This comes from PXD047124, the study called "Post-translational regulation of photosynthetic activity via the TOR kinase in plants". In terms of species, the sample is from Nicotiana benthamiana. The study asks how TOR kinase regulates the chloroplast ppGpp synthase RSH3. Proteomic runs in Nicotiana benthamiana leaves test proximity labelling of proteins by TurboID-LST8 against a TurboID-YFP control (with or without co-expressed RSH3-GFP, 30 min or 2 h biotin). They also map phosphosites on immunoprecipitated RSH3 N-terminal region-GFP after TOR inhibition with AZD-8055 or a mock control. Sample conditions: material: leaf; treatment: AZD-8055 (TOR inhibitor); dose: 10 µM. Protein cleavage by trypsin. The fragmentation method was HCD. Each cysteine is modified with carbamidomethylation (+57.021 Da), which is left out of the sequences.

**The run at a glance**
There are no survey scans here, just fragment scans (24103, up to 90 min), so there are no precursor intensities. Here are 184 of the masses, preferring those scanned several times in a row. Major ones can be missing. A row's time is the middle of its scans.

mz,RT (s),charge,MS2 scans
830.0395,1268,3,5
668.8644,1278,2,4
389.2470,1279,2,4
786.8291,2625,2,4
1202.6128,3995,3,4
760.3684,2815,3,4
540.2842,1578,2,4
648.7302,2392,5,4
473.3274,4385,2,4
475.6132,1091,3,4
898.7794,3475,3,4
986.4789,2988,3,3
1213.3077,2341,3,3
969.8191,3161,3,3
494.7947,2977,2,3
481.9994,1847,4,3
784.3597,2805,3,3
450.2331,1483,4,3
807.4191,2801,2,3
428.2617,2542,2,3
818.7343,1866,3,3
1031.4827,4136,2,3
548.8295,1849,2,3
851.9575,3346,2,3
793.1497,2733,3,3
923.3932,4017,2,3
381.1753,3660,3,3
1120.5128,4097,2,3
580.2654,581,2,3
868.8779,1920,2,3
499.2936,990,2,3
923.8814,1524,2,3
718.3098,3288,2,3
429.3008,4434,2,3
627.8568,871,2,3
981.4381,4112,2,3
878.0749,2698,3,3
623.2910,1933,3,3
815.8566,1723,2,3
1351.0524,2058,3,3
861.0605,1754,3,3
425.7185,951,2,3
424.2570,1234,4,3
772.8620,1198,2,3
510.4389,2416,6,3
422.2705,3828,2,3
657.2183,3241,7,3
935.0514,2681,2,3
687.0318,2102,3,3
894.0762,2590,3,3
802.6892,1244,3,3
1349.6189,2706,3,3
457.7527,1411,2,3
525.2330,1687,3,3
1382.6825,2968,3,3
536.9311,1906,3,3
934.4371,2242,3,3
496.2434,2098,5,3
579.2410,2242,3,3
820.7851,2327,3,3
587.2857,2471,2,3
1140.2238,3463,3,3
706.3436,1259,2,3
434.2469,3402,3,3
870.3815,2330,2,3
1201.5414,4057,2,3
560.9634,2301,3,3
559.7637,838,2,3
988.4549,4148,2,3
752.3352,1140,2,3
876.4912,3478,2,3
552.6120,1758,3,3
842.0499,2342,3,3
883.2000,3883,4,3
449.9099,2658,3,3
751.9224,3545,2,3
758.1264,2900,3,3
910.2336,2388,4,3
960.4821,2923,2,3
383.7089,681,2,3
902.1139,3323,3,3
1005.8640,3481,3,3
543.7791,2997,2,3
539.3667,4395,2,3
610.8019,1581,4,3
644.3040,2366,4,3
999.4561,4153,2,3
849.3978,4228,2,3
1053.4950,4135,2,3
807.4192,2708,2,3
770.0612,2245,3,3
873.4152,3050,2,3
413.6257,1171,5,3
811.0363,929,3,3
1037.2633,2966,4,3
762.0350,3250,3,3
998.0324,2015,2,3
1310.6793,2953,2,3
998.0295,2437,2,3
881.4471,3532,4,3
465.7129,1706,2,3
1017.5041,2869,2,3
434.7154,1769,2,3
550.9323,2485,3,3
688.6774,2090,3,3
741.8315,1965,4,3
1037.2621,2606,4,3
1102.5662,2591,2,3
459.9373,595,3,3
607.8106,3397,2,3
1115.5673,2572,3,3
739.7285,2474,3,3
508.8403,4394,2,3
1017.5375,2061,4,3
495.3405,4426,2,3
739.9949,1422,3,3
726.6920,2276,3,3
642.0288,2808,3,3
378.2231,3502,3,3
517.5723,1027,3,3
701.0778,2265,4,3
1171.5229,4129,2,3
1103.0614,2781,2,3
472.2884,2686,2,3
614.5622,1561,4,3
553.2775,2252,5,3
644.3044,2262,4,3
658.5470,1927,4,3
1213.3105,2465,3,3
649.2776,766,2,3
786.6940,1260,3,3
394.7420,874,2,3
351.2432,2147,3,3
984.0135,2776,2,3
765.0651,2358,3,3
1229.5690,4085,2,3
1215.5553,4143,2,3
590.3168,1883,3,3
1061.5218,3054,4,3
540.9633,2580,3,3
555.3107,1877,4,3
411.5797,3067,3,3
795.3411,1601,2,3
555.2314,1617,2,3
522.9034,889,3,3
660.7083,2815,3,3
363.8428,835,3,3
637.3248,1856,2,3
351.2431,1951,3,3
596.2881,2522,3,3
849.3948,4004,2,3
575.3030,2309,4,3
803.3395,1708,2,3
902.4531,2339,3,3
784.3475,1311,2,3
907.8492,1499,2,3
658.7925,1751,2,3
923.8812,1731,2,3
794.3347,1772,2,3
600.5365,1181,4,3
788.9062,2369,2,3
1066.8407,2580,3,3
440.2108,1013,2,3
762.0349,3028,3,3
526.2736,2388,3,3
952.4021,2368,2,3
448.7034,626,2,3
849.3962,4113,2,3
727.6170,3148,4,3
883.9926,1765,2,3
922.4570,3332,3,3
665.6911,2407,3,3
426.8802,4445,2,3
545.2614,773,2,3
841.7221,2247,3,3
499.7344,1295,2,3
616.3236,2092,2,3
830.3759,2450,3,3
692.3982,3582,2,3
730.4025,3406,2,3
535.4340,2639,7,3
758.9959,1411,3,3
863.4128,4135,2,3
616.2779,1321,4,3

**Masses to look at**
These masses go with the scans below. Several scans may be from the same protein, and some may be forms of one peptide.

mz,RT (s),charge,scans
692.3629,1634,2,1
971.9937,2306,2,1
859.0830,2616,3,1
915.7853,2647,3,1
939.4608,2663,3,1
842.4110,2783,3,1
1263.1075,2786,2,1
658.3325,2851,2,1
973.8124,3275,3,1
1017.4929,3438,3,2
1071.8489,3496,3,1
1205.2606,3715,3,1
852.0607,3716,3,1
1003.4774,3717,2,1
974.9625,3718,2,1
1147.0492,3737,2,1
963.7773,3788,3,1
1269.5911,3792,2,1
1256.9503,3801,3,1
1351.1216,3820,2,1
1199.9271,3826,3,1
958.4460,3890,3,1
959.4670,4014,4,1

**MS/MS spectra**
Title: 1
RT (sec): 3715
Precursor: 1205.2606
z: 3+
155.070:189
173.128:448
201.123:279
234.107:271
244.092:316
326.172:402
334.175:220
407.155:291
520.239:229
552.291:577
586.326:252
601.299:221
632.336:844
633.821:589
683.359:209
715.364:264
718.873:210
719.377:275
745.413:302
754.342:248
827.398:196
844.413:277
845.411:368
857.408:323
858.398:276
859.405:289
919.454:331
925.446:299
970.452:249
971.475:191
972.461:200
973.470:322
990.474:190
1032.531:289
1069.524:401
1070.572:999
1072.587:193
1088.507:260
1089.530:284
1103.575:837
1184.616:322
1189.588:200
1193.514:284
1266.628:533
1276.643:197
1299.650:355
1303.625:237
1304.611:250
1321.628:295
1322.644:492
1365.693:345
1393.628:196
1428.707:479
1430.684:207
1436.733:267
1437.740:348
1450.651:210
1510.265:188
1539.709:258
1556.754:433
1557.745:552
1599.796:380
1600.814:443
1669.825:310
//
Fragment annotation: 326.17 [internal PLD], 334.18 [internal AYV], 407.16 [internal DQY], 520.24 [internal DQYI], 552.29 [b10++], 586.33 [internal PLDLF], 633.82 [b11++], 683.36 [b12++], 715.36 [internal PLDLFE], 718.87 [b13++], 719.38 [b13++ M+1], 827.40 [y7], 919.45 [b8], 1032.53 [b9], 1103.58 [b10], 1266.63 [b11], 1365.69 [b12], 1436.73 [b13], 1437.74 [b13 M+1], 1599.80 [b14]
Best hit: VVGEKDQYIAYVAYPLDLFEEGSVTNM(+15.99)FTSIV 90%
Source protein: Ribulose bisphosphate carboxylase large chain (rbcL, Q3C1J4, Nicotiana sylvestris)

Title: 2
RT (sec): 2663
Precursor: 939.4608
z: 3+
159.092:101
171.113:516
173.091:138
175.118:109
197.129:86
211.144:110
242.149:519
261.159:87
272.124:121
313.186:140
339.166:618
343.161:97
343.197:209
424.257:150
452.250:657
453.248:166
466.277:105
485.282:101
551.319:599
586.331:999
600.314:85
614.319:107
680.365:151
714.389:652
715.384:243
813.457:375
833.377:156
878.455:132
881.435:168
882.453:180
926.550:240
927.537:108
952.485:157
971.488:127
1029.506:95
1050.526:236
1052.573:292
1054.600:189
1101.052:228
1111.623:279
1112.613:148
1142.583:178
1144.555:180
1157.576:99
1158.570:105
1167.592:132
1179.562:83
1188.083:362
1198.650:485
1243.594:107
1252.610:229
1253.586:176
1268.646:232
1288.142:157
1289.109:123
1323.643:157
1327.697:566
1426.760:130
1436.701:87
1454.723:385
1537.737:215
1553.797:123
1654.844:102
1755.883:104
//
Fragment annotation: 159.09 [immonium W], 171.11 [b2], 242.15 [b3], 272.12 [internal AAE], 313.19 [b4], 466.28 [y3], 878.46 [y15++], 882.45 [y7], 971.49 [y16++], 1050.53 [y18++], 1052.57 [y9], 1101.05 [y19++], 1144.56 [y20++], 1167.59 [y10], 1179.56 [y21-NH3++], 1188.08 [y21++], 1243.59 [y22-H2O++], 1252.61 [y22++], 1268.65 [y11], 1288.14 [y23++], 1323.64 [y24++], 1436.70 [y12-H2O], 1454.72 [y12], 1553.80 [y13], 1654.84 [y14], 1755.88 [y15]
Best hit: AVAAESSTGTWTTVWTDGLTSLDRYK 99%
Source protein: Ribulose bisphosphate carboxylase large chain (rbcL, Q3C1J4, Nicotiana sylvestris)

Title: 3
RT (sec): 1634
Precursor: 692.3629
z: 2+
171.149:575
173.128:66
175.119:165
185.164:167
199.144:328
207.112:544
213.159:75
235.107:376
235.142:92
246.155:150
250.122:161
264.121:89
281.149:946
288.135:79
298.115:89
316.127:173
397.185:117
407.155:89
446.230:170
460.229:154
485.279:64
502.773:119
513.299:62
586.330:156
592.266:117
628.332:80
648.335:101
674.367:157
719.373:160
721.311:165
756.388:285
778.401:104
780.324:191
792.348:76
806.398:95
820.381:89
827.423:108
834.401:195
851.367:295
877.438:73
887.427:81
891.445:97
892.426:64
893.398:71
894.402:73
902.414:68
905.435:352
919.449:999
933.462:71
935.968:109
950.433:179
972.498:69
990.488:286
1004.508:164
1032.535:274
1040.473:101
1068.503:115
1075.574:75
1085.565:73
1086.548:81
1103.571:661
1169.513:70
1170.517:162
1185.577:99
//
Compared with scan 1, the neutral mass is about 2230.05 Da lighter. Shared peaks include scan 1's b8, b9 and b10.
Fragment annotation: 171.15 [a2], 199.14 [b2], 207.11 [internal AY-CO], 235.11 [internal AY], 281.15 [y2], 407.16 [internal DQY], 460.23 [b8++], 513.30 [b5], 628.33 [b6], 756.39 [b7], 919.45 [b8], 1032.54 [b9], 1075.57 [a10], 1085.57 [b10-H2O], 1086.55 [b10-NH3], 1103.57 [b10], 1185.58 [y10]
Best hit: VVGEKDQYIAYV 99%
Source protein: Ribulose bisphosphate carboxylase large chain (rbcL, Q3C1J4, Nicotiana sylvestris)

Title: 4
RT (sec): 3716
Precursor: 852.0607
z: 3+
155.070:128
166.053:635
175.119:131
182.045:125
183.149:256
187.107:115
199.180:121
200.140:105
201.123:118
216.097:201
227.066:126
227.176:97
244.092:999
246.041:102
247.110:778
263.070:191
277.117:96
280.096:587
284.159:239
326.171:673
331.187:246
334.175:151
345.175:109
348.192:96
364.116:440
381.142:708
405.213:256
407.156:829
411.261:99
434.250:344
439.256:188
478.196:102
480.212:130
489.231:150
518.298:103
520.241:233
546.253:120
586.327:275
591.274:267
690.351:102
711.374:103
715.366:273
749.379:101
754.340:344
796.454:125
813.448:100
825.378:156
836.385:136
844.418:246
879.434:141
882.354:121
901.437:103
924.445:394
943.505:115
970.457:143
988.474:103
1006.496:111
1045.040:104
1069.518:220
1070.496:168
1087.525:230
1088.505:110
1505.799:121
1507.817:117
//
Fragment annotation: 166.05 [y1], 187.11 [internal SV], 201.12 [internal VT], 216.10 [a2], 227.07 [b2-NH3], 244.09 [b2], 263.07 [y2-NH3], 277.12 [internal FE], 280.10 [y2], 326.17 [internal PLD], 334.18 [internal AYV], 345.18 [internal GSVT], 348.19 [internal YIA], 364.12 [y3-NH3], 381.14 [y3], 405.21 [internal QYI], 407.16 [b3], 439.26 [internal PLDL], 480.21 [y4], 489.23 [internal YPLD], 520.24 [b4], 586.33 [internal PLDLF], 591.27 [b5], 715.37 [internal PLDLFE], 754.34 [b6], 836.39 [b7-NH3], 882.35 [y8], 924.45 [b8]
Best hit: DQYIAYVAYPLDLFEEGSVTNM(+15.99) 99%
Source protein: Ribulose bisphosphate carboxylase large chain (rbcL, Q3C1J4, Nicotiana sylvestris)

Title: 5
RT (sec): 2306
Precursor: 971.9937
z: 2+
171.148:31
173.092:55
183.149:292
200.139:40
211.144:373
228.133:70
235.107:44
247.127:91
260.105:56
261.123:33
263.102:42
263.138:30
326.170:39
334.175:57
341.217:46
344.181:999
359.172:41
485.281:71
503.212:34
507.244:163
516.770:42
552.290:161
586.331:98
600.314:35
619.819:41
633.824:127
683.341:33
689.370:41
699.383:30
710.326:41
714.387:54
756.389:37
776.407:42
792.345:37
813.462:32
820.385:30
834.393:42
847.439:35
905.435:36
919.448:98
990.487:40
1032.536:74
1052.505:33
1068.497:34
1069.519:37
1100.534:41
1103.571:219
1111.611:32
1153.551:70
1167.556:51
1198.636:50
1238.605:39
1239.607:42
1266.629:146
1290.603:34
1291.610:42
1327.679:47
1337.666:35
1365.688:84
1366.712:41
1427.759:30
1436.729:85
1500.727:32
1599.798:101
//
Relative to scan 3, the neutral mass is about 559.26 Da heavier. Shared peaks include that scan's b7, b8, b9 and b10.
Fragment annotation: 171.15 [a2], 183.15 [internal PL-CO], 211.14 [internal PL], 235.11 [internal AY], 247.13 [y2], 261.12 [internal YP], 263.14 [internal YV], 326.17 [y3-H2O], 334.18 [internal AYV], 344.18 [y3], 507.24 [y4], 516.77 [b9++], 552.29 [b10++], 633.82 [b11++], 756.39 [b7], 919.45 [b8], 1032.54 [b9], 1103.57 [b10], 1266.63 [b11], 1365.69 [b12], 1436.73 [b13], 1599.80 [b14]
Best hit: VVGEKDQYIAYVAYPLD 99%
Source protein: Ribulose bisphosphate carboxylase large chain (rbcL, Q3C1J4, Nicotiana sylvestris)

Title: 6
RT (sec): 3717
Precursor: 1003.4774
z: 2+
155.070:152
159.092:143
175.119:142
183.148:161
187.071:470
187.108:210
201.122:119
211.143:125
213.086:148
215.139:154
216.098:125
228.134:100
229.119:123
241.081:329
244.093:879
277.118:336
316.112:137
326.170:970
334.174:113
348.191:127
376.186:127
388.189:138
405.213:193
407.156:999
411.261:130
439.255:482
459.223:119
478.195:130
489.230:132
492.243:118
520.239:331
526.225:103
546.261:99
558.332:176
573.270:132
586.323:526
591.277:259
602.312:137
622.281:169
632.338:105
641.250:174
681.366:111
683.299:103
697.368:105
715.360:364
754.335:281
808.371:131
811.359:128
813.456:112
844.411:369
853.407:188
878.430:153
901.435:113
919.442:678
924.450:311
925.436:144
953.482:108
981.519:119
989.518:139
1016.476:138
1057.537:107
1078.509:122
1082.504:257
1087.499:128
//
Relative to scan 4, this peptide measures about 548.22 Da lighter. The peaks in common include scan 4's b2, b3, b4, b5, b6 and b8.
Fragment annotation: 187.07 [y2-H2O], 216.10 [a2], 244.09 [b2], 316.11 [y3-H2O], 326.17 [internal PLD], 334.17 [internal AYV], 348.19 [internal YIA], 376.19 [internal DLF], 405.21 [internal QYI], 407.16 [b3], 439.26 [internal PLDL], 489.23 [internal YPLD], 492.24 [a4], 520.24 [b4], 573.27 [b5-H2O], 586.32 [internal PLDLF], 591.28 [b5], 754.34 [b6], 853.41 [b7], 901.44 [y8-H2O], 919.44 [y8], 924.45 [b8], 1082.50 [y9], 1087.50 [b9]
Best hit: DQYIAYVAYPLDLFEEG 99%
Source protein: Ribulose bisphosphate carboxylase large chain (rbcL, Q3C1J4, Nicotiana sylvestris)

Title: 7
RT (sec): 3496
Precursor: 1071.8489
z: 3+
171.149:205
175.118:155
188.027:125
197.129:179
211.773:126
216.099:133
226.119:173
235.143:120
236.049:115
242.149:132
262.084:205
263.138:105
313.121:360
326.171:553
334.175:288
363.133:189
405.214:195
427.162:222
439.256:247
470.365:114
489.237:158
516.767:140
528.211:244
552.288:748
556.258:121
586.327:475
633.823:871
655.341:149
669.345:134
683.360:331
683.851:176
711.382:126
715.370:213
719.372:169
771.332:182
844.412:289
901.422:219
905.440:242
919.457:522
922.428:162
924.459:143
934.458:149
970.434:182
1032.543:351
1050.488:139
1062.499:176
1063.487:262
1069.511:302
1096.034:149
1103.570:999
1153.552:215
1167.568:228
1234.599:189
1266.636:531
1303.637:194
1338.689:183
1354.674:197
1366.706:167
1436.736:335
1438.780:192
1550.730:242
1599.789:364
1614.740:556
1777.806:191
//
Against scan 1, the neutral mass is about 400.24 Da lighter. Shared peaks include scan 1's b9, b10, b10++, b11, b11++, b12++, b13 and b14. Shifted by that mass: scan 1's y7 to 427.16 (y3 here).
Fragment annotation: 171.15 [a2], 216.10 [internal TN], 235.14 [internal YV-CO], 262.08 [internal NM(+15.99)], 263.14 [internal YV], 313.12 [y2], 326.17 [internal PLD], 334.18 [internal AYV], 363.13 [internal TNM(+15.99)], 405.21 [internal QYI], 427.16 [y3], 439.26 [internal PLDL], 489.24 [internal YPLD], 516.77 [b9++], 528.21 [y4], 552.29 [b10++], 586.33 [internal PLDLF], 633.82 [b11++], 683.36 [b12++], 771.33 [y7], 919.46 [b8], 1032.54 [b9], 1103.57 [b10], 1266.64 [b11], 1436.74 [b13], 1550.73 [y14-CH4SO], 1599.79 [b14], 1614.74 [y14], 1777.81 [y15]
Best hit: VVGEKDQYIAYVAYPLDLFEEGSVTNM(+15.99)F 90%
Source protein: Ribulose bisphosphate carboxylase large chain (rbcL, Q3C1J4, Nicotiana sylvestris)

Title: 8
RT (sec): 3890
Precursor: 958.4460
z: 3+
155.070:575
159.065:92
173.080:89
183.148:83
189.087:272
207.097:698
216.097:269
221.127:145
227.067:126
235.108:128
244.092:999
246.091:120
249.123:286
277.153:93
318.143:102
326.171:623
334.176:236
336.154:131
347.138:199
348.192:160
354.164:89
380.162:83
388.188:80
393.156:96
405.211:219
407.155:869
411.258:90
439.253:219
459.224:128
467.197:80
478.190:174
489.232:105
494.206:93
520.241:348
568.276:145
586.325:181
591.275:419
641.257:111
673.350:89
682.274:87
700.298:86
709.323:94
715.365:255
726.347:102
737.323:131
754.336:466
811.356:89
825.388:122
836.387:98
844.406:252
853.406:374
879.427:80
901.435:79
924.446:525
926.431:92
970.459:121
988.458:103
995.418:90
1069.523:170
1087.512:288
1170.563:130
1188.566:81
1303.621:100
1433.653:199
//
Relative to scan 6, the neutral mass is about 867.38 Da heavier. The peaks in common include scan 6's b2, b3, b4, b5, b6, b7, b8 and b9.
Fragment annotation: 189.09 [y2-H2O], 207.10 [y2], 216.10 [a2], 221.13 [internal FT-CO], 227.07 [b2-NH3], 235.11 [internal AY], 244.09 [b2], 246.09 [internal NM], 249.12 [internal FT], 277.15 [internal YI], 326.17 [internal PLD], 334.18 [internal AYV], 336.15 [y3-H2O], 347.14 [internal TNM], 348.19 [internal YIA], 354.16 [y3], 380.16 [internal MFT], 393.16 [internal NMF], 405.21 [internal QYI], 407.16 [b3], 439.25 [internal PLDL], 467.20 [y4-H2O], 489.23 [internal YPLD], 494.21 [internal TNMF], 520.24 [b4], 586.33 [internal PLDLF], 591.28 [b5], 700.30 [y6], 715.37 [internal PLDLFE], 726.35 [a6], 737.32 [b6-NH3], 754.34 [b6], 836.39 [b7-NH3], 853.41 [b7], 924.45 [b8], 1087.51 [b9]
Best hit: DQYIAYVAYPLDLFEEGSVTNMFTS 90%
Source protein: Ribulose bisphosphate carboxylase large chain (rbcL, Q3C1J4, Nicotiana sylvestris)

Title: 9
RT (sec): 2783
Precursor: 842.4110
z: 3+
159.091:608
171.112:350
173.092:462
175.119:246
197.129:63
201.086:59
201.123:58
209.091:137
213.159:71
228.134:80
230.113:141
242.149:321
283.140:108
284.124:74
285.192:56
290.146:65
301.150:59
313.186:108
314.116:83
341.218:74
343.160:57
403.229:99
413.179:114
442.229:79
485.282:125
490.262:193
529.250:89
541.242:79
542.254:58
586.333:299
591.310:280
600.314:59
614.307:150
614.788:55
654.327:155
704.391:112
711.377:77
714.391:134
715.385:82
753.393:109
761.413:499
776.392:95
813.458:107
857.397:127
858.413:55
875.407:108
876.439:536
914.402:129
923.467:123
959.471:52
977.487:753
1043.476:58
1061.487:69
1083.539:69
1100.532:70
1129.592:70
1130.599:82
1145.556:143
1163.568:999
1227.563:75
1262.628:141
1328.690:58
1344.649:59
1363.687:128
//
Relative to scan 2, the neutral mass is about 291.15 Da lighter. Shared peaks include that scan's b2, b3 and b4. Shifted by that mass: scan 2's y7 to 591.31 (y5 here), y9 to 761.41 (y7 here), y10 to 876.44 (y8 here), y11 to 977.49 (y9 here), y12 to 1163.57 (y10 here).
Fragment annotation: 159.09 [immonium W], 171.11 [b2], 173.09 [internal AE-CO], 175.12 [y1], 201.09 [internal AE], 201.12 [internal TV], 242.15 [b3], 285.19 [a4], 290.15 [y2], 313.19 [b4], 403.23 [y3], 442.23 [b5], 490.26 [y4], 591.31 [y5], 704.39 [y6], 761.41 [y7], 857.40 [b10-H2O], 875.41 [b10], 876.44 [y8], 959.47 [y9-H2O], 977.49 [y9], 1043.48 [b11-H2O], 1061.49 [b11], 1145.56 [y10-H2O], 1163.57 [y10], 1262.63 [y11], 1344.65 [b14-H2O], 1363.69 [y12]
Best hit: AVAAESSTGTWTTVWTDGLTSLDR 99%
Source protein: Ribulose bisphosphate carboxylase large chain (rbcL, Q3C1J4, Nicotiana sylvestris)

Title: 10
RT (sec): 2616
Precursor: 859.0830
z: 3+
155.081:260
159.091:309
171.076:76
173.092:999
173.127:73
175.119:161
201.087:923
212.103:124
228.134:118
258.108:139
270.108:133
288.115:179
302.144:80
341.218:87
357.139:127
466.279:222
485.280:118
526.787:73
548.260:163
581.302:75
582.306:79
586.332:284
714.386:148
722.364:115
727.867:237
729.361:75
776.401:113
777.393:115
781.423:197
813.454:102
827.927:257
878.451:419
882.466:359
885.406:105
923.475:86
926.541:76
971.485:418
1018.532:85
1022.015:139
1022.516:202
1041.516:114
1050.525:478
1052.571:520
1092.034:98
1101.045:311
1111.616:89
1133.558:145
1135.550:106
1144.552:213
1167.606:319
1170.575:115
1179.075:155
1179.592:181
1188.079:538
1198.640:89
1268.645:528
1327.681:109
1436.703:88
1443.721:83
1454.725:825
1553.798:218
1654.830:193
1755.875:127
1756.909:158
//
Relative to scan 2, the neutral mass is about 241.13 Da lighter. The peaks in common include that scan's y14, y15, y15++, y16++, y18++, y19++, y20++ and y21++.
Fragment annotation: 159.09 [immonium W], 173.09 [a2], 201.09 [b2], 270.11 [b3-H2O], 288.12 [b3], 357.14 [b4-H2O], 466.28 [y3], 526.79 [y9++], 581.30 [y4], 727.87 [y12++], 777.39 [y13++], 781.42 [y6], 827.93 [y14++], 878.45 [y15++], 882.47 [y7], 971.49 [y16++], 1022.02 [y17++], 1022.52 [y17++ M+1], 1041.52 [y18-H2O++], 1050.53 [y18++], 1052.57 [y9], 1092.03 [y19-H2O++], 1101.05 [y19++], 1135.55 [y20-H2O++], 1144.55 [y20++], 1167.61 [y10], 1179.08 [y21-H2O++], 1188.08 [y21++], 1268.65 [y11], 1436.70 [y12-H2O], 1454.73 [y12], 1553.80 [y13], 1654.83 [y14], 1755.88 [y15]
Best hit: AESSTGTWTTVWTDGLTSLDRYK 99%
Source protein: Ribulose bisphosphate carboxylase large chain (rbcL, Q3C1J4, Nicotiana sylvestris)

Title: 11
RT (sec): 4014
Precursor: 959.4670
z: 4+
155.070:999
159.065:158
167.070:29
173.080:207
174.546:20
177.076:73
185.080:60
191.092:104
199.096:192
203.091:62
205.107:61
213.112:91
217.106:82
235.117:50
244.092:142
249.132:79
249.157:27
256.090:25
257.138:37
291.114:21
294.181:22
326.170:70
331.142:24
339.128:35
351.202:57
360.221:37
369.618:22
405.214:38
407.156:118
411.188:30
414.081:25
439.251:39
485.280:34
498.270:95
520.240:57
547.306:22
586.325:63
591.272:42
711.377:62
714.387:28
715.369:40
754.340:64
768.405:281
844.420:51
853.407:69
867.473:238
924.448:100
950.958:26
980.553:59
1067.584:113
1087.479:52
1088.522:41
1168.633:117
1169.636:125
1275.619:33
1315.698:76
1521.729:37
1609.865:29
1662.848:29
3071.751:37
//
Against scan 8, the neutral mass is about 961.52 Da heavier. Shared peaks include that scan's b2, b3, b4, b5, b6, b7 and b8. Moved by the same mass: scan 8's y2 to 1168.63 (y11 here), y3 to 1315.70 (y12 here).
Fragment annotation: 244.09 [b2], 294.18 [y2], 326.17 [internal PLD], 351.20 [y3], 405.21 [internal QYI], 407.16 [b3], 439.25 [internal PLDL], 498.27 [y4], 520.24 [b4], 586.33 [internal PLDLF], 591.27 [b5], 711.38 [y6], 715.37 [y13-NH3++], 754.34 [b6], 768.41 [y7], 853.41 [b7], 867.47 [y8], 924.45 [b8], 980.55 [y9], 1067.58 [y10], 1168.63 [y11], 1169.64 [y11 M+1], 1315.70 [y12]
Best hit: DQYIAYVAYPLDLFEEGSVTNMFTSIVGNVFGFK 99%
Source protein: Ribulose bisphosphate carboxylase large chain (rbcL, Q3C1J4, Nicotiana sylvestris)

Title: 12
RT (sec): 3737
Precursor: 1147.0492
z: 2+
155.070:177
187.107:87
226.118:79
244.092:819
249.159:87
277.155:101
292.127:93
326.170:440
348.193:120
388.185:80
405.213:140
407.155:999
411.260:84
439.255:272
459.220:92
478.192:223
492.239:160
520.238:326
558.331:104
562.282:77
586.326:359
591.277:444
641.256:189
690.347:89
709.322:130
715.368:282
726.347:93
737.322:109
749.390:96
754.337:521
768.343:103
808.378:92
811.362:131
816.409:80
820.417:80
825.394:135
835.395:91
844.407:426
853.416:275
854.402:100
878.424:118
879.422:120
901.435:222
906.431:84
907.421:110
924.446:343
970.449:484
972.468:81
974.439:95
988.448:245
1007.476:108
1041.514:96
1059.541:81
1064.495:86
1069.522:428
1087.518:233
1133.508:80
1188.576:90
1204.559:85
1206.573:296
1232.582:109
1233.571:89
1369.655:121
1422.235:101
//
Compared with scan 6, the neutral mass is about 287.14 Da heavier. Shared peaks include that scan's b2, b3, b4, b5, b6, b7, b8 and b9. Shifted by that mass: that scan's y8 to 1206.57 (y11 here), y9 to 1369.66 (y12 here).
Fragment annotation: 187.11 [internal SV], 244.09 [b2], 249.16 [internal YI-CO], 277.16 [internal YI], 292.13 [internal QY], 326.17 [internal PLD], 348.19 [internal YIA], 405.21 [internal QYI], 407.16 [b3], 439.26 [internal PLDL], 492.24 [y5], 520.24 [b4], 586.33 [internal PLDLF], 591.28 [b5], 715.37 [internal PLDLFE], 726.35 [a6], 737.32 [b6-NH3], 754.34 [b6], 768.34 [y7], 835.40 [b7-H2O], 853.42 [b7], 906.43 [b8-H2O], 907.42 [b8-NH3], 924.45 [b8], 1087.52 [b9], 1188.58 [y11-H2O], 1206.57 [y11], 1369.66 [y12]
Best hit: DQYIAYVAYPLDLFEEGSVT 99%
Source protein: Ribulose bisphosphate carboxylase large chain (rbcL, Q3C1J4, Nicotiana sylvestris)

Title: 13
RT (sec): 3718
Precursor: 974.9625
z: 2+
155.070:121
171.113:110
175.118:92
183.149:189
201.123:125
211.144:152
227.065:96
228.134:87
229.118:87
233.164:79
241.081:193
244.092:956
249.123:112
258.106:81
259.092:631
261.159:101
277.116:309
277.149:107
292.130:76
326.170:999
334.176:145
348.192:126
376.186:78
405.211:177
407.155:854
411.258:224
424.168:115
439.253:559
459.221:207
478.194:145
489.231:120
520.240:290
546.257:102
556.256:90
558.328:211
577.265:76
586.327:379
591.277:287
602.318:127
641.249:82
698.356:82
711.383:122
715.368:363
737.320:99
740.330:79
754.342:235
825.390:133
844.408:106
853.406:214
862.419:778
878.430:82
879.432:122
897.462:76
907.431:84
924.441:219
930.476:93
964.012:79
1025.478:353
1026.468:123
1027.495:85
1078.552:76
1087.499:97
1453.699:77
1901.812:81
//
Compared with scan 6, this peptide measures about 57.03 Da lighter. Recurring here: scan 6's b2, b3, b4, b5, b6, b7, b8 and b9. Shifted by that mass: that scan's y8 to 862.42 (y7 here), y9 to 1025.48 (y8 here).
Fragment annotation: 171.11 [internal VA], 183.15 [internal PL-CO], 201.12 [internal LD-CO], 211.14 [internal PL], 227.07 [b2-NH3], 229.12 [internal LD], 233.16 [internal LF-CO], 244.09 [b2], 249.12 [internal FE-CO], 259.09 [y2-H2O], 261.16 [internal LF], 277.12 [internal FE], 292.13 [internal QY], 326.17 [internal PLD], 334.18 [internal AYV], 348.19 [internal YIA], 376.19 [internal DLF], 405.21 [internal QYI], 407.16 [b3], 424.17 [y3], 439.25 [internal PLDL], 489.23 [internal YPLD], 520.24 [b4], 591.28 [b5], 715.37 [internal PLDLFE], 737.32 [b6-NH3], 754.34 [b6], 844.41 [y7-H2O], 853.41 [b7], 862.42 [y7], 924.44 [b8], 1025.48 [y8], 1087.50 [b9]
Best hit: DQYIAYVAYPLDLFEE 99%
Source protein: Ribulose bisphosphate carboxylase large chain (rbcL, Q3C1J4, Nicotiana sylvestris)

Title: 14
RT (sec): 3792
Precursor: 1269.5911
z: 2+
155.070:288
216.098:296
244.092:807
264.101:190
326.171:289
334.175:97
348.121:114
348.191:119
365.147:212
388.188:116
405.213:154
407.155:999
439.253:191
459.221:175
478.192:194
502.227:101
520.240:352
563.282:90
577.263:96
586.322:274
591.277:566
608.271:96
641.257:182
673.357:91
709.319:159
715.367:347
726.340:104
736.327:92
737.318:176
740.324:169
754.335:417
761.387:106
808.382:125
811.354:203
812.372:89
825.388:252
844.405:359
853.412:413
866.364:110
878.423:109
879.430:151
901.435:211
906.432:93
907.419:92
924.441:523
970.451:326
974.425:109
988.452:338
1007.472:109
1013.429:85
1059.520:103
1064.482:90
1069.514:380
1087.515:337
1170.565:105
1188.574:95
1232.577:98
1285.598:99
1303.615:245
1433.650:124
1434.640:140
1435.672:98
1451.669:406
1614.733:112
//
Compared with scan 4, this peptide measures about 15.99 Da lighter. Shared peaks include scan 4's b2, b3, b4, b5, b6 and b8. Moved by the same mass: scan 4's y2 to 264.10, y3 to 365.15, y8 to 866.36.
Fragment annotation: 216.10 [a2], 244.09 [b2], 264.10 [y2], 326.17 [internal PLD], 334.18 [internal AYV], 348.12 [y3-NH3], 348.19 [internal YIA], 365.15 [y3], 405.21 [internal QYI], 407.16 [b3], 439.25 [internal PLDL], 502.23 [b4-H2O], 520.24 [b4], 563.28 [a5], 586.32 [internal PLDLF], 591.28 [b5], 608.27 [y6], 715.37 [internal PLDLFE], 726.34 [a6], 736.33 [b6-H2O], 737.32 [y7], 754.34 [b6], 853.41 [b7], 866.36 [y8], 906.43 [b8-H2O], 907.42 [b8-NH3], 924.44 [b8], 1013.43 [y9], 1059.52 [a9], 1069.51 [b9-H2O], 1087.52 [b9], 1433.65 [y13-H2O], 1434.64 [y13-NH3], 1451.67 [y13], 1614.73 [y14]
Best hit: DQYIAYVAYPLDLFEEGSVTNM 99%
Source protein: Ribulose bisphosphate carboxylase large chain (rbcL, Q3C1J4, Nicotiana sylvestris)

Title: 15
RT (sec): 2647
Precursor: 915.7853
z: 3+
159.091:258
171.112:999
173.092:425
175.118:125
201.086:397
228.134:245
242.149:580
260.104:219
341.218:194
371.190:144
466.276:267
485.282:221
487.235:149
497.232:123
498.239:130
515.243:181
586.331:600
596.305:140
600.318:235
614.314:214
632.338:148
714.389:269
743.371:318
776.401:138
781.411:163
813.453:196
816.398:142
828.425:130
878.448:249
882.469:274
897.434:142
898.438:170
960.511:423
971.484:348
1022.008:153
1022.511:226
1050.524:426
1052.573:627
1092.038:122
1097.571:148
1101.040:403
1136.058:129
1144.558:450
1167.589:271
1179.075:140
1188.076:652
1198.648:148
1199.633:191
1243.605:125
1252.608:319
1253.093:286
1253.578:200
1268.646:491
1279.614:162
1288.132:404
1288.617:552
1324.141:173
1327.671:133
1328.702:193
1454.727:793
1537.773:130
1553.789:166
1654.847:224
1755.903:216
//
Compared with scan 2, the neutral mass is about 71.03 Da lighter. Recurring here: scan 2's y15++, y16++, y18++, y19++, y20++, y21++, y22++ and y23++.
Fragment annotation: 159.09 [immonium W], 171.11 [b2], 173.09 [internal AE-CO], 201.09 [internal AE], 242.15 [b3], 371.19 [b4], 466.28 [y3], 781.41 [y6], 878.45 [y15++], 882.47 [y7], 971.48 [y16++], 1022.01 [y17++], 1022.51 [y17++ M+1], 1050.52 [y18++], 1052.57 [y9], 1092.04 [y19-H2O++], 1101.04 [y19++], 1136.06 [y20-NH3++], 1144.56 [y20++], 1167.59 [y10], 1179.08 [y21-H2O++], 1188.08 [y21++], 1243.61 [y22-H2O++], 1252.61 [y22++], 1268.65 [y11], 1279.61 [y23-NH3++], 1288.13 [y23++], 1454.73 [y12], 1553.79 [y13], 1654.85 [y14], 1755.90 [y15]
Best hit: VAAESSTGTWTTVWTDGLTSLDRYK 99%
Source protein: Ribulose bisphosphate carboxylase large chain (rbcL, Q3C1J4, Nicotiana sylvestris)

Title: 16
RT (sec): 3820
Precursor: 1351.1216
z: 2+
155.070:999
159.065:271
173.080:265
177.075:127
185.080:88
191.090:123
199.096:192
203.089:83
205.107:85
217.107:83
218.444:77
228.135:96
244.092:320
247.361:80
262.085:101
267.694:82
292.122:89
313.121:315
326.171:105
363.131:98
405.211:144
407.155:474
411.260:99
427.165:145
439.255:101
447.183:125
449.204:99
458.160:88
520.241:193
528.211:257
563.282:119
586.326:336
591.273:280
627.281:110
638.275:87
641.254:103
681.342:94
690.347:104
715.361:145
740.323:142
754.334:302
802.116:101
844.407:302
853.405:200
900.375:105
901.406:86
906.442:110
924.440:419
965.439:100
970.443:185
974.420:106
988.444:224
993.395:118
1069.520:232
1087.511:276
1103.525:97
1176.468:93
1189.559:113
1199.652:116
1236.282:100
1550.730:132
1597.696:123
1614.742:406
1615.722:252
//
Relative to scan 4, the neutral mass is about 147.07 Da heavier. Recurring here: scan 4's b2, b3, b4, b5, b6 and b8. Shifted by that mass: scan 4's y1 to 313.12 (y2 here), y2 to 427.17 (y3 here), y3 to 528.21 (y4 here), y4 to 627.28 (y5 here).
Fragment annotation: 244.09 [b2], 313.12 [y2], 326.17 [internal PLD], 363.13 [internal TNM(+15.99)], 405.21 [internal QYI], 407.16 [b3], 427.17 [y3], 439.26 [internal PLDL], 520.24 [b4], 528.21 [y4], 563.28 [a5], 591.27 [b5], 627.28 [y5], 715.36 [internal PLDLFE], 754.33 [b6], 853.41 [b7], 900.38 [y8], 906.44 [b8-H2O], 924.44 [b8], 1087.51 [b9], 1176.47 [y10], 1550.73 [y14-CH4SO], 1597.70 [y14-NH3], 1614.74 [y14]
Best hit: DQYIAYVAYPLDLFEEGSVTNM(+15.99)F 99%
Source protein: Ribulose bisphosphate carboxylase large chain (rbcL, Q3C1J4, Nicotiana sylvestris)

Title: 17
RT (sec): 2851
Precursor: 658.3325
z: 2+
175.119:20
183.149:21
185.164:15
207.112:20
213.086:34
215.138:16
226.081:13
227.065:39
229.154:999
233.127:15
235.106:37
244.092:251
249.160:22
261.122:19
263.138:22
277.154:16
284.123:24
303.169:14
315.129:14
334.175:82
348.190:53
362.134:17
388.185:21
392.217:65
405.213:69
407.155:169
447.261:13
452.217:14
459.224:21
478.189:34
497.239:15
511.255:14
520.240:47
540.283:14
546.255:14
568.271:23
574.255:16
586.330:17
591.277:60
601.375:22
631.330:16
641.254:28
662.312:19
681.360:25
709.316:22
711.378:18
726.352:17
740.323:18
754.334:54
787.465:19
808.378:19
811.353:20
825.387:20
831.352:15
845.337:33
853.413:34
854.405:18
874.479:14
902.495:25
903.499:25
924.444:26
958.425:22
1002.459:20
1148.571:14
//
Against scan 13, this peptide measures about 633.26 Da lighter. The peaks in common include that scan's b2, b3, b4, b5, b6, b7 and b8. Moved by the same mass: that scan's y7 to 229.15 (y2 here), y8 to 392.22 (y3 here).
Fragment annotation: 207.11 [internal AY-CO], 226.08 [b2-H2O], 227.07 [b2-NH3], 229.15 [y2], 233.13 [internal YP-CO], 235.11 [internal AY], 244.09 [b2], 249.16 [internal YI-CO], 261.12 [internal YP], 263.14 [internal YV], 277.15 [internal YI], 334.18 [internal AYV], 348.19 [internal YIA], 392.22 [y3], 405.21 [internal QYI], 407.16 [b3], 447.26 [internal IAYV], 497.24 [internal YVAY], 511.26 [internal YIAY], 520.24 [b4], 574.26 [b5-NH3], 591.28 [b5], 754.33 [b6], 853.41 [b7], 924.44 [b8]
Best hit: DQYIAYVAYPL 99%
Source protein: Ribulose bisphosphate carboxylase large chain (rbcL, Q3C1J4, Nicotiana sylvestris)

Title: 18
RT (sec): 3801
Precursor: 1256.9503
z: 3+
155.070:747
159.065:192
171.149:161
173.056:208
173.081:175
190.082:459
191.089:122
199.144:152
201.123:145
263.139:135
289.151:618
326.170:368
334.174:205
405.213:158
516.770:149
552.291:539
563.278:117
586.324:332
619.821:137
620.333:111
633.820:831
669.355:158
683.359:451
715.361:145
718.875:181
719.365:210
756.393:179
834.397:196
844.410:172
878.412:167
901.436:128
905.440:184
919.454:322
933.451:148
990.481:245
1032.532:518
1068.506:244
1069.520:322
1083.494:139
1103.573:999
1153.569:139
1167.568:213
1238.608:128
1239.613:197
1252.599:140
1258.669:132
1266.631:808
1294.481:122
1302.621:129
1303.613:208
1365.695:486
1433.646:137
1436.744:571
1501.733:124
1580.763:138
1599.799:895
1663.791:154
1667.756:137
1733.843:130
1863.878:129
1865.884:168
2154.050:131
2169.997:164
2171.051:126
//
Compared with scan 5, this peptide measures about 1825.86 Da heavier. Recurring here: scan 5's b9++, b10, b10++, b11, b11++, b12, b13 and b14.
Fragment annotation: 171.15 [a2], 173.06 [y2-NH3], 190.08 [y2], 199.14 [b2], 201.12 [internal VT], 263.14 [internal YV], 289.15 [y3], 326.17 [internal PLD], 334.17 [internal AYV], 405.21 [internal QYI], 516.77 [b9++], 552.29 [b10++], 586.32 [internal PLDLF], 633.82 [b11++], 683.36 [b12++], 715.36 [internal PLDLFE], 718.88 [b13++], 719.37 [y7-H2O], 756.39 [b7], 901.44 [b8-H2O], 919.45 [b8], 1032.53 [b9], 1103.57 [b10], 1252.60 [y12-NH3], 1266.63 [b11], 1365.70 [b12], 1436.74 [b13], 1599.80 [b14]
Best hit: VVGEKDQYIAYVAYPLDLFEEGSVTNMFTSIVGN 90%
Source protein: Ribulose bisphosphate carboxylase large chain (rbcL, Q3C1J4, Nicotiana sylvestris)

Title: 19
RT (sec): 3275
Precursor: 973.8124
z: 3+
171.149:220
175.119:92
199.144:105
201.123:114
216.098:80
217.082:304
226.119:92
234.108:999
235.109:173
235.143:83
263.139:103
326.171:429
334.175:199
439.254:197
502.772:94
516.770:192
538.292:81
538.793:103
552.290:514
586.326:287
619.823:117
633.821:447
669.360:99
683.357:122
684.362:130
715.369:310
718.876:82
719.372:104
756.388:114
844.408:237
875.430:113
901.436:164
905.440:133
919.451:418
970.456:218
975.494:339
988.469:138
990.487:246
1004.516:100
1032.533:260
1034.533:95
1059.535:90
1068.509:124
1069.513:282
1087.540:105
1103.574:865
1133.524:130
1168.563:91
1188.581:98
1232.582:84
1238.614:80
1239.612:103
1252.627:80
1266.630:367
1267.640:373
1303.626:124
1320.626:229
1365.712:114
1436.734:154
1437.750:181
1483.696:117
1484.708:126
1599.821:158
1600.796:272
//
Relative to scan 18, the neutral mass is about 849.41 Da lighter. Shared peaks include that scan's b10++, b11, b11++, b12, b12++, b13, b13++ and b14.
Fragment annotation: 171.15 [a2], 199.14 [b2], 201.12 [internal VT], 216.10 [y2-H2O], 217.08 [y2-NH3], 234.11 [y2], 235.11 [internal AY], 235.14 [internal YV-CO], 263.14 [internal YV], 326.17 [internal PLD], 334.18 [internal AYV], 439.25 [internal PLDL], 516.77 [b9++], 552.29 [b10++], 586.33 [internal PLDLF], 633.82 [b11++], 683.36 [b12++], 715.37 [internal PLDLFE], 718.88 [b13++], 719.37 [b13++ M+1], 756.39 [b7], 901.44 [b8-H2O], 919.45 [b8], 1032.53 [b9], 1103.57 [b10], 1266.63 [b11], 1267.64 [b11 M+1], 1320.63 [y12], 1365.71 [b12], 1436.73 [b13], 1483.70 [y13], 1484.71 [y13 M+1], 1599.82 [b14]
Best hit: VVGEKDQYIAYVAYPLDLFEEGSVTN 90%
Source protein: Ribulose bisphosphate carboxylase large chain (rbcL, Q3C1J4, Nicotiana sylvestris)

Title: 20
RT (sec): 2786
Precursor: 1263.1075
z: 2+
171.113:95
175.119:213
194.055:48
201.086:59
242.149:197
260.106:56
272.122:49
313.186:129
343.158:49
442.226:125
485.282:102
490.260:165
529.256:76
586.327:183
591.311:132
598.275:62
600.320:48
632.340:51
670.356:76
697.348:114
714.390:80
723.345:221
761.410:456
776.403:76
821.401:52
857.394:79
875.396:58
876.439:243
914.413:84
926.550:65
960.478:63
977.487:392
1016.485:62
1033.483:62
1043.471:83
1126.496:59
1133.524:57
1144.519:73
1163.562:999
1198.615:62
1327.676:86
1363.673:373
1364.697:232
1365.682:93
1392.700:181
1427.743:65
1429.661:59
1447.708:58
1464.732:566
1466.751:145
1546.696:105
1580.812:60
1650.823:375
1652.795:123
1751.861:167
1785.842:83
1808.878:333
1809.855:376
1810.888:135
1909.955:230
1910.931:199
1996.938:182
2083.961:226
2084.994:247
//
The same neutral mass as scan 9, in a different charge state and at about the same time. Recurring here: that scan's y1, y4, y5, y7, y8, y9, y10 and y12.
Fragment annotation: 171.11 [b2], 175.12 [y1], 201.09 [internal AE], 242.15 [b3], 272.12 [internal AAE], 313.19 [b4], 442.23 [b5], 490.26 [y4], 529.26 [b6], 591.31 [y5], 598.28 [b7-H2O], 761.41 [y7], 857.39 [b10-H2O], 875.40 [b10], 876.44 [y8], 960.48 [y9-NH3], 977.49 [y9], 1033.48 [y19-H2O++], 1043.47 [b11-H2O], 1133.52 [y21-H2O++], 1144.52 [b12-H2O], 1163.56 [y10], 1363.67 [y12], 1447.71 [y13-NH3], 1464.73 [y13], 1650.82 [y14], 1751.86 [y15], 1808.88 [y16], 1909.96 [y17], 1996.94 [y18], 2083.96 [y19]
Best hit: AVAAESSTGTWTTVWTDGLTSLDR 99%
Source protein: Ribulose bisphosphate carboxylase large chain (rbcL, Q3C1J4, Nicotiana sylvestris)

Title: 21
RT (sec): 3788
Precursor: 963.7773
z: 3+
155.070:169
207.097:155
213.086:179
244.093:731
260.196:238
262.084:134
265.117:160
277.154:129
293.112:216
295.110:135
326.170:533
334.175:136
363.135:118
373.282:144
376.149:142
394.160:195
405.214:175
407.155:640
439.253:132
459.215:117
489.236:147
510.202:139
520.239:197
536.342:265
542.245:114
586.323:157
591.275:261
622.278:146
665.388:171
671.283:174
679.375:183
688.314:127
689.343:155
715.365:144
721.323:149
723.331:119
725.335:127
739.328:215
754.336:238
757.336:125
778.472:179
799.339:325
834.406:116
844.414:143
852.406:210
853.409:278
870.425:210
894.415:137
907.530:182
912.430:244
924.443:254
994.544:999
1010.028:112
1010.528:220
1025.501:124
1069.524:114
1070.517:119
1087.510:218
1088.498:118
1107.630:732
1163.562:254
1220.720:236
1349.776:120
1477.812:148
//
Against scan 8, the neutral mass is about 15.99 Da heavier. The peaks in common include scan 8's b3, b4, b5, b6, b7, b8, b9 and y2.
Fragment annotation: 207.10 [y2], 244.09 [b2], 326.17 [internal PLD], 334.18 [internal AYV], 363.14 [internal TNM(+15.99)], 405.21 [internal QYI], 407.16 [b3], 439.25 [internal PLDL], 489.24 [internal YPLD], 510.20 [internal TNM(+15.99)F], 520.24 [b4], 586.32 [internal PLDLF], 591.28 [b5], 715.37 [internal PLDLFE], 754.34 [b6], 853.41 [b7], 924.44 [b8], 1087.51 [b9]
Best hit: DQYIAYVAYPLDLFEEGSVTNM(+15.99)FTS 90%
Source protein: Ribulose bisphosphate carboxylase large chain (rbcL, Q3C1J4, Nicotiana sylvestris)

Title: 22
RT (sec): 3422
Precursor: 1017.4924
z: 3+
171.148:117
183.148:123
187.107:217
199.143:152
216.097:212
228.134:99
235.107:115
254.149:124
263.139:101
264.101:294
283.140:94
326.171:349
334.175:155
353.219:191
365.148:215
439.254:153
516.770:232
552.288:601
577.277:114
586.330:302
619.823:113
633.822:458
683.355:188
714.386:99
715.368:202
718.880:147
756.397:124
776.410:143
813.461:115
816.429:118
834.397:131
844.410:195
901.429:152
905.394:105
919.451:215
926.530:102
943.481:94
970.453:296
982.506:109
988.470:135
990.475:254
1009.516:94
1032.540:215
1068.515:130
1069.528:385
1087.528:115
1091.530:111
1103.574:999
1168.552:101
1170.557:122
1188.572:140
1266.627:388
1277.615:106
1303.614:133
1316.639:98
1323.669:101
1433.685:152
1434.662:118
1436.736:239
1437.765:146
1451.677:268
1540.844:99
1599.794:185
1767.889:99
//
Relative to scan 19, the neutral mass is about 131.04 Da heavier. Shared peaks include that scan's b10, b10++, b11, b11++, b12++, b13, b13++ and b14. Shifted by that mass: that scan's y2 to 365.15 (y3 here), y12 to 1451.68 (y13 here).
Fragment annotation: 171.15 [a2], 187.11 [internal SV], 199.14 [b2], 216.10 [internal TN], 235.11 [internal AY], 263.14 [internal YV], 264.10 [y2], 326.17 [internal PLD], 334.18 [internal AYV], 365.15 [y3], 439.25 [internal PLDL], 516.77 [b9++], 552.29 [b10++], 633.82 [b11++], 683.36 [b12++], 715.37 [internal PLDLFE], 718.88 [b13++], 756.40 [b7], 901.43 [b8-H2O], 919.45 [b8], 1032.54 [b9], 1103.57 [b10], 1266.63 [b11], 1434.66 [y13-NH3], 1436.74 [b13], 1451.68 [y13], 1599.79 [b14]
Best hit: VVGEKDQYIAYVAYPLDLFEEGSVTNM 90%
Source protein: Ribulose bisphosphate carboxylase large chain (rbcL, Q3C1J4, Nicotiana sylvestris)

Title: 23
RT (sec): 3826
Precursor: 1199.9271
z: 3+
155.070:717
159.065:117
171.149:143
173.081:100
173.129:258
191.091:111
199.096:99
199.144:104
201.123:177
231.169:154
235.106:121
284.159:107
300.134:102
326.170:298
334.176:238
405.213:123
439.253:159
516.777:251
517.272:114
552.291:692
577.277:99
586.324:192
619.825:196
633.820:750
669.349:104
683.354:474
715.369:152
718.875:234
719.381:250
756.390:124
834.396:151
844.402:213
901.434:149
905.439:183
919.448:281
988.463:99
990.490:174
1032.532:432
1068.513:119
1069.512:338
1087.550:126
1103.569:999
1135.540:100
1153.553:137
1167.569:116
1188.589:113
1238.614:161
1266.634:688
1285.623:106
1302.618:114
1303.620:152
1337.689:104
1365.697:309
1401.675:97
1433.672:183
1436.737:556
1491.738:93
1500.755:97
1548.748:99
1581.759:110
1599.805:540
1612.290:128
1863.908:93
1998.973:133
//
Compared with scan 1, this peptide measures about 16.00 Da lighter. The peaks in common include that scan's b10++, b11, b11++, b12, b12++, b13, b13++ and b14.
Fragment annotation: 171.15 [a2], 173.13 [internal VT-CO], 199.14 [b2], 201.12 [internal VT], 231.17 [y2], 235.11 [internal AY], 326.17 [internal PLD], 334.18 [internal AYV], 405.21 [internal QYI], 439.25 [internal PLDL], 516.78 [b9++], 552.29 [b10++], 586.32 [internal PLDLF], 633.82 [b11++], 683.35 [b12++], 715.37 [internal PLDLFE], 718.88 [b13++], 719.38 [b13++ M+1], 756.39 [b7], 901.43 [b8-H2O], 919.45 [b8], 1032.53 [b9], 1103.57 [b10], 1266.63 [b11], 1285.62 [b23-NH3++], 1365.70 [b12], 1436.74 [b13], 1581.76 [b28-NH3++], 1599.81 [b14], 1998.97 [y18]
Best hit: VVGEKDQYIAYVAYPLDLFEEGSVTNMFTSIV 90%
Source protein: Ribulose bisphosphate carboxylase large chain (rbcL, Q3C1J4, Nicotiana sylvestris)

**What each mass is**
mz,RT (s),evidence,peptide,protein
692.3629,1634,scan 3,VVGEKDQYIAYV,rbcL
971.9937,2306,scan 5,VVGEKDQYIAYVAYPLD,rbcL
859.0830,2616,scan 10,AESSTGTWTTVWTDGLTSLDRYK,rbcL
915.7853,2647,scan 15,VAAESSTGTWTTVWTDGLTSLDRYK,rbcL
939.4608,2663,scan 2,AVAAESSTGTWTTVWTDGLTSLDRYK,rbcL
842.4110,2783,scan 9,AVAAESSTGTWTTVWTDGLTSLDR,rbcL
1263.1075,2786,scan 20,AVAAESSTGTWTTVWTDGLTSLDR,rbcL
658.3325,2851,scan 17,DQYIAYVAYPL,rbcL
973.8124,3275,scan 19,VVGEKDQYIAYVAYPLDLFEEGSVTN,rbcL
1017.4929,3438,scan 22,VVGEKDQYIAYVAYPLDLFEEGSVTNM,rbcL
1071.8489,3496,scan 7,VVGEKDQYIAYVAYPLDLFEEGSVTNM(+15.99)F,rbcL
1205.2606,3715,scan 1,VVGEKDQYIAYVAYPLDLFEEGSVTNM(+15.99)FTSIV,rbcL
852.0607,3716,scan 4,DQYIAYVAYPLDLFEEGSVTNM(+15.99),rbcL
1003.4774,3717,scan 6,DQYIAYVAYPLDLFEEG,rbcL
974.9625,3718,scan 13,DQYIAYVAYPLDLFEE,rbcL
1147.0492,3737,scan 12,DQYIAYVAYPLDLFEEGSVT,rbcL
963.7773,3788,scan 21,DQYIAYVAYPLDLFEEGSVTNM(+15.99)FTS,rbcL
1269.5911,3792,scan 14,DQYIAYVAYPLDLFEEGSVTNM,rbcL
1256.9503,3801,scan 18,VVGEKDQYIAYVAYPLDLFEEGSVTNMFTSIVGN,rbcL
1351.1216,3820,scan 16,DQYIAYVAYPLDLFEEGSVTNM(+15.99)F,rbcL
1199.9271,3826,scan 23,VVGEKDQYIAYVAYPLDLFEEGSVTNMFTSIV,rbcL
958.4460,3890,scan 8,DQYIAYVAYPLDLFEEGSVTNMFTS,rbcL
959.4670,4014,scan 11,DQYIAYVAYPLDLFEEGSVTNMFTSIVGNVFGFK,rbcL

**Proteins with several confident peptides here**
- Scans 1, 2, 3, 4, 5, 6, 7, 8, 9, 10, 11, 12, 13, 14, 15, 16, 17, 18, 19, 20, 21, 22 and 23: 19 peptides of Ribulose bisphosphate carboxylase large chain (rbcL, Q3C1J4, Nicotiana sylvestris). These scans cover residues 56-81 and 90-128 of its 477 residues.